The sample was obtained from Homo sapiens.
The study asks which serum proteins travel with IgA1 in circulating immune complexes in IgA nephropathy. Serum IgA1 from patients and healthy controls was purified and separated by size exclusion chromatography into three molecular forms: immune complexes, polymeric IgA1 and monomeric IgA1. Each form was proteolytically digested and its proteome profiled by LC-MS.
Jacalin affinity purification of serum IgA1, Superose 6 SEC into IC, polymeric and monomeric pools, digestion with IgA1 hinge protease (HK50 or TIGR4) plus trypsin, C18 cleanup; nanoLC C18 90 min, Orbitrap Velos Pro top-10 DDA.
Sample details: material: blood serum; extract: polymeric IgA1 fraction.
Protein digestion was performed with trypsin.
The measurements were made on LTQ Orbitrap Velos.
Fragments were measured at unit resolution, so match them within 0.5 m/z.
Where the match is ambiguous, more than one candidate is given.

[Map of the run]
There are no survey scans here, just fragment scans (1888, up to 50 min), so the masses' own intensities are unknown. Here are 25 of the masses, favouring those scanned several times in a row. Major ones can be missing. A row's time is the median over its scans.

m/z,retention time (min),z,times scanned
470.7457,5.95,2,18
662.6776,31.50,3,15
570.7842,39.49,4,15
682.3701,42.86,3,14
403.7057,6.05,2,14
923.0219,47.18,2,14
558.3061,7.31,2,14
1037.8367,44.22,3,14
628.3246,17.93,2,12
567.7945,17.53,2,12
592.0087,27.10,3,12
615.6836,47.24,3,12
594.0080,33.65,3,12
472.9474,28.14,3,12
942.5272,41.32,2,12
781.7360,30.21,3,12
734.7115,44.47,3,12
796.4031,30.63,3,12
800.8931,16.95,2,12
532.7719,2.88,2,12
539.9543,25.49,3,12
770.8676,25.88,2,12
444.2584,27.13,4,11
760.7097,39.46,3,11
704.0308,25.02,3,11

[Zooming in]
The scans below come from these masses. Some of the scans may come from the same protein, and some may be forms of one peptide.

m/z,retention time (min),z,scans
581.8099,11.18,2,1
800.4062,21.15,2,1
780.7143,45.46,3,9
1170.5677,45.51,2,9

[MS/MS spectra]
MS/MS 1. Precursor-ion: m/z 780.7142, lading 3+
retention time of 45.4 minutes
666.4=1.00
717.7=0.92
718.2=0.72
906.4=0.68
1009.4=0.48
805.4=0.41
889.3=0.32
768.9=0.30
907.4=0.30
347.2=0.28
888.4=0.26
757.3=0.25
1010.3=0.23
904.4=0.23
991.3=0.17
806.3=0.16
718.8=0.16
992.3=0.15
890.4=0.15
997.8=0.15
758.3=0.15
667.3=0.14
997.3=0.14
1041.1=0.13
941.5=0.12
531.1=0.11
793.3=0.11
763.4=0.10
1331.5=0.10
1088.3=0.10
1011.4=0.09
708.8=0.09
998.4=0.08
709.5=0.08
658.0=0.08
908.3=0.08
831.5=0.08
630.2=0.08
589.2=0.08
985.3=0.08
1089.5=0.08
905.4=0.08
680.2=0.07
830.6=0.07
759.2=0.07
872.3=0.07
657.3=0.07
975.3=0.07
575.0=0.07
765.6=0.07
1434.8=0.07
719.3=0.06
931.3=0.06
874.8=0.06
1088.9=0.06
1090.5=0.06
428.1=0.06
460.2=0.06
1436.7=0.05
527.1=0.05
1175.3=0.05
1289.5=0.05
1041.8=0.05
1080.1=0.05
What it could be:
1. ETTFNSLLCPSGGEVSEELSLK | very high
Peak labels:
m/z 347.2: y3
m/z 460.2: y4
m/z 589.2: y5
m/z 657.3: y13-H2O^2
m/z 666.4: y13^2
m/z 680.2: b6
m/z 708.8: y14-H2O^2
m/z 717.7: y14^2
m/z 793.3: b7
m/z 805.4: y7
m/z 806.3: y7 13C
m/z 874.8: y17^2
m/z 888.4: b8-H2O
m/z 889.3: b8-NH3
m/z 890.4: b8-NH3 13C
m/z 904.4: y8
m/z 905.4: y8 13C
m/z 906.4: b8
m/z 907.4: b8 13C
m/z 931.3: y18^2
m/z 991.3: b9-H2O
m/z 997.8: b19^2
m/z 1009.4: b9
m/z 1010.3: b9 13C
m/z 1041.1: b20^2
m/z 1289.5: b13-H2O
m/z 1331.5: y13
m/z 1436.7: b14

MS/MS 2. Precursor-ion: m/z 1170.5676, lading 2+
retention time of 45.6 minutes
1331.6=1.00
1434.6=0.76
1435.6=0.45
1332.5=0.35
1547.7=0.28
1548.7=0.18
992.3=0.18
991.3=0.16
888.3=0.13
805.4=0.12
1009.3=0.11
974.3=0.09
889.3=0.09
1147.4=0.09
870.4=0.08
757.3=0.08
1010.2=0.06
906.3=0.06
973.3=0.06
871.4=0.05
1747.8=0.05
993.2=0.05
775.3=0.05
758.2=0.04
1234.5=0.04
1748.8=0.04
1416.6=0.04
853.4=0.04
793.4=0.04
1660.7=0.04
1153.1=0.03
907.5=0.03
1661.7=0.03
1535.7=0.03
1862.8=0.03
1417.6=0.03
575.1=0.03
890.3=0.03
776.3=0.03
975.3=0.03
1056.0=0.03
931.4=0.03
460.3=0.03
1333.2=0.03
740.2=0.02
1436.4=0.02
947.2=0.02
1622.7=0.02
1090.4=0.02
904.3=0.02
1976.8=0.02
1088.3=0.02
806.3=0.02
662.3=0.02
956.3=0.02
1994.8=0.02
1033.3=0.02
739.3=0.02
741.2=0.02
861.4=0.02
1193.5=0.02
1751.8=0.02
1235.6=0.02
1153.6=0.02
Same neutral mass as scan 1, in a different charge state and at about the same time. The peaks in common include scan 1's b7, b8, b9, y4, y7, y8, y13 and y18^2.
What it could be:
1. ETTFNSLLCPSGGEVSEELSLK | very high
Peak labels:
m/z 460.3: y4
m/z 575.1: b5-H2O
m/z 662.3: b6-H2O
m/z 775.3: b7-H2O
m/z 793.4: b7
m/z 805.4: y7
m/z 806.3: y7 13C
m/z 888.3: b8-H2O
m/z 904.3: y8
m/z 906.3: b8
m/z 907.5: b8 13C
m/z 931.4: y18^2
m/z 991.3: b9-H2O
m/z 992.3: b9-NH3
m/z 993.2: b9-NH3 13C
m/z 1009.3: b9
m/z 1010.2: b9 13C
m/z 1033.3: y9
m/z 1088.3: b10-H2O
m/z 1090.4: y10
m/z 1147.4: y11
m/z 1193.5: b11
m/z 1234.5: y12
m/z 1235.6: y12 13C
m/z 1331.6: y13
m/z 1332.5: y13 13C
m/z 1416.6: y14-H2O
m/z 1434.6: y14
m/z 1435.6: y14 13C
m/z 1535.7: b15
m/z 1547.7: y15
m/z 1548.7: y15 13C
m/z 1622.7: b16
m/z 1660.7: y16
m/z 1661.7: y16 13C
m/z 1747.8: y17
m/z 1748.8: y17 13C
m/z 1751.8: b17
m/z 1862.8: b18-H2O
m/z 1976.8: b19-NH3

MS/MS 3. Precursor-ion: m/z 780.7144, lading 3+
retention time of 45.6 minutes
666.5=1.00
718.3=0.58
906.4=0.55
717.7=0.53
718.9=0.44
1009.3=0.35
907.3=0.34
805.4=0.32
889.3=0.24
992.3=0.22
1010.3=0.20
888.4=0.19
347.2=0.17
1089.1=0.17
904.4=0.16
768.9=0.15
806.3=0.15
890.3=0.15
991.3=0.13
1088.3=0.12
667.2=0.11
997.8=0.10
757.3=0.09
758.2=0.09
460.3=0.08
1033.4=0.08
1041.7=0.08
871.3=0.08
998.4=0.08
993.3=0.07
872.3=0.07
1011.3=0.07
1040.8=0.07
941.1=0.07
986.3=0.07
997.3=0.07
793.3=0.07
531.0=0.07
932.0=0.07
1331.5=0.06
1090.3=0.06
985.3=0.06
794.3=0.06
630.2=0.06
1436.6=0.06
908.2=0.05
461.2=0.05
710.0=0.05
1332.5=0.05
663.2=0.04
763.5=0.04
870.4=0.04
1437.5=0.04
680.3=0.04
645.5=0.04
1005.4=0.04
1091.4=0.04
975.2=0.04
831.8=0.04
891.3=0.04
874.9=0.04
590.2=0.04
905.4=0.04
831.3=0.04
Same precursor as scan 1 and at about the same time. Shared peaks include scan 1's b20^2, y3, y4, y7, y8, y13, y13^2 and y14^2.
What it could be:
1. ETTFNSLLCPSGGEVSEELSLK | very high
Peak labels:
m/z 347.2: y3
m/z 460.3: y4
m/z 663.2: b6-NH3
m/z 666.5: y13^2
m/z 680.3: b6
m/z 717.7: y14^2
m/z 718.3: y6
m/z 793.3: b7
m/z 805.4: y7
m/z 806.3: y7 13C
m/z 888.4: b8-H2O
m/z 889.3: b8-NH3
m/z 890.3: b8-NH3 13C
m/z 904.4: y8
m/z 905.4: y8 13C
m/z 906.4: b8
m/z 907.3: b8 13C
m/z 991.3: b9-H2O
m/z 992.3: b9-NH3
m/z 993.3: b9-NH3 13C
m/z 997.8: b19^2
m/z 1009.3: b9
m/z 1010.3: b9 13C
m/z 1033.4: y9
m/z 1040.8: b20^2
m/z 1088.3: b21-H2O^2 or b10-H2O
m/z 1331.5: y13
m/z 1332.5: y13 13C
m/z 1436.6: b14
m/z 1437.5: b14 13C

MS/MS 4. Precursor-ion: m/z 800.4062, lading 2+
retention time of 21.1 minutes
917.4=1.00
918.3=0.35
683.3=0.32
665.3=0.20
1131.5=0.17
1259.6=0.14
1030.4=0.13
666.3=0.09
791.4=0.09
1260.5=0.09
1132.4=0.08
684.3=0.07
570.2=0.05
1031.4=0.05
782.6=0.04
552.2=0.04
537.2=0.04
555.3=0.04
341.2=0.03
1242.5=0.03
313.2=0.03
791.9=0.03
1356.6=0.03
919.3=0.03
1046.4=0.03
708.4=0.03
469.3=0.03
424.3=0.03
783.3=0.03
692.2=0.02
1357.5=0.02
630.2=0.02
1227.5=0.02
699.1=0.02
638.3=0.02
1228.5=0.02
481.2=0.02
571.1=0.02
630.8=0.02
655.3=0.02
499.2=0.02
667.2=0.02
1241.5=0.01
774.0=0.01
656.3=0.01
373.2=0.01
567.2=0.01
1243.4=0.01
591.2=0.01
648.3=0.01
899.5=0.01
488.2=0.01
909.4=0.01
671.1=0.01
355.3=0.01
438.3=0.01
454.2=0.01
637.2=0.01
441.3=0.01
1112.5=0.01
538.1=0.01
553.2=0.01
What it could be:
1. ALGVQTLPQTCDEPK | very high
Peak labels:
m/z 313.2: a4
m/z 341.2: b4
m/z 469.3: b5
m/z 552.2: b6-H2O
m/z 570.2: b6
m/z 571.1: b6 13C
m/z 591.2: y5
m/z 630.2: y11^2
m/z 665.3: b7-H2O
m/z 683.3: b7
m/z 684.3: b7 13C
m/z 692.2: y6
m/z 708.4: y13^2
m/z 791.4: precursor-H2O^2
m/z 917.4: y8
m/z 918.3: y8 13C
m/z 1030.4: y9
m/z 1031.4: y9 13C
m/z 1112.5: b11
m/z 1131.5: y10
m/z 1132.4: y10 13C
m/z 1227.5: b12
m/z 1228.5: b12 13C
m/z 1242.5: y11-NH3
m/z 1243.4: y11-NH3 13C
m/z 1259.6: y11
m/z 1260.5: y11 13C
m/z 1356.6: b13
m/z 1357.5: b13 13C

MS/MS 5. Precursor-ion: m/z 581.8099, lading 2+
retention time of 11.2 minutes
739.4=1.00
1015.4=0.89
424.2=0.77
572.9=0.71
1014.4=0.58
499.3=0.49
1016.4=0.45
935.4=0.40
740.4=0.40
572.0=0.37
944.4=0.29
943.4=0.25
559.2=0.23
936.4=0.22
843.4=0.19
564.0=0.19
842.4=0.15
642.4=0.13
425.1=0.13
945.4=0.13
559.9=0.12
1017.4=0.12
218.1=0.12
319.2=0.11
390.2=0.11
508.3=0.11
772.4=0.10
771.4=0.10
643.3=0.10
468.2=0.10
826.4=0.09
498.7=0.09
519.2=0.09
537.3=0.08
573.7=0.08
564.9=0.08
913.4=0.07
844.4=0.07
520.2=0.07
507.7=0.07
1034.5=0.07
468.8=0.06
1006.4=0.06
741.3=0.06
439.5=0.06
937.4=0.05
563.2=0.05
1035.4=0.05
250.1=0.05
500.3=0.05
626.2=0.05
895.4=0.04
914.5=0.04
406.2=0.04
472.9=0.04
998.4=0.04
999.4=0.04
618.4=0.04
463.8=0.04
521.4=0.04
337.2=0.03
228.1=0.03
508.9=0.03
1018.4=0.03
What it could be:
1. M[Oxidation]ATAEVLNIGK | low
Peak labels:
m/z 472.9: y9^2
m/z 508.3: y10^2
m/z 572.9: precursor-H2O^2
m/z 772.4: y7
m/z 826.4: y8-NH3
m/z 843.4: y8
m/z 844.4: y8 13C
m/z 944.4: y9
m/z 945.4: y9 13C
m/z 1015.4: y10

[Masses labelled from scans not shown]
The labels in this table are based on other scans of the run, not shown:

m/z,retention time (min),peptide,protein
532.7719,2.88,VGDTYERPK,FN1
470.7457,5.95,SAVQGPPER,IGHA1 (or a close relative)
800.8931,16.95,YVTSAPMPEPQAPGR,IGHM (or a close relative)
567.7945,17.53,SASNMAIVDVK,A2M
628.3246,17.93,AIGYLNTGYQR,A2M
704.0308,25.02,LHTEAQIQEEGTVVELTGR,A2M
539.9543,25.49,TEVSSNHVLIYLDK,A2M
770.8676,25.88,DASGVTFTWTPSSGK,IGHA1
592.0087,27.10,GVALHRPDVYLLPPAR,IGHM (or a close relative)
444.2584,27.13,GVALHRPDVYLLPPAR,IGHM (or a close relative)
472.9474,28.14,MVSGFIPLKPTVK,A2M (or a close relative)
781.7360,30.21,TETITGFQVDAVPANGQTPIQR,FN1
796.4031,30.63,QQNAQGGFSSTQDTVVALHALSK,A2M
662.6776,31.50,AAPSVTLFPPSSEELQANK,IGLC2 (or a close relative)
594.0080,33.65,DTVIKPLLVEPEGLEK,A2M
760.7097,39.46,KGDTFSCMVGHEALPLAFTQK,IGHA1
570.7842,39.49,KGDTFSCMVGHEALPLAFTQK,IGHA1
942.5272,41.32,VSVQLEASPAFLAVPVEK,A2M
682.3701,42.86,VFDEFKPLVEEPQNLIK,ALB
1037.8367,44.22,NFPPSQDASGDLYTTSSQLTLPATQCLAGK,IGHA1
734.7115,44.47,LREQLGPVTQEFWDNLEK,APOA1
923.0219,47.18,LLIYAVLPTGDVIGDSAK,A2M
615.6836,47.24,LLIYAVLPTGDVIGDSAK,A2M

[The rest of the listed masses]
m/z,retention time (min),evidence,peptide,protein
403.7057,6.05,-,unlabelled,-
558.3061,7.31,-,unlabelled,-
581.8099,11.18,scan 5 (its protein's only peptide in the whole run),M[Oxidation]ATAEVLNIGK (uncertain),"PAICS, if the peptide is right (rests on one peptide)"
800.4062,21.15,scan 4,ALGVQTLPQTCDEPK,A2M
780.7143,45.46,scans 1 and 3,ETTFNSLLCPSGGEVSEELSLK,A2M
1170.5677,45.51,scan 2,ETTFNSLLCPSGGEVSEELSLK,A2M

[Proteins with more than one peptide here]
- Scans 1, 2, 3 and 4: 2 peptides of Alpha-2-macroglobulin (A2M, P01023). These scans cover residues 913-934 and 1342-1356 of its 1474 residues.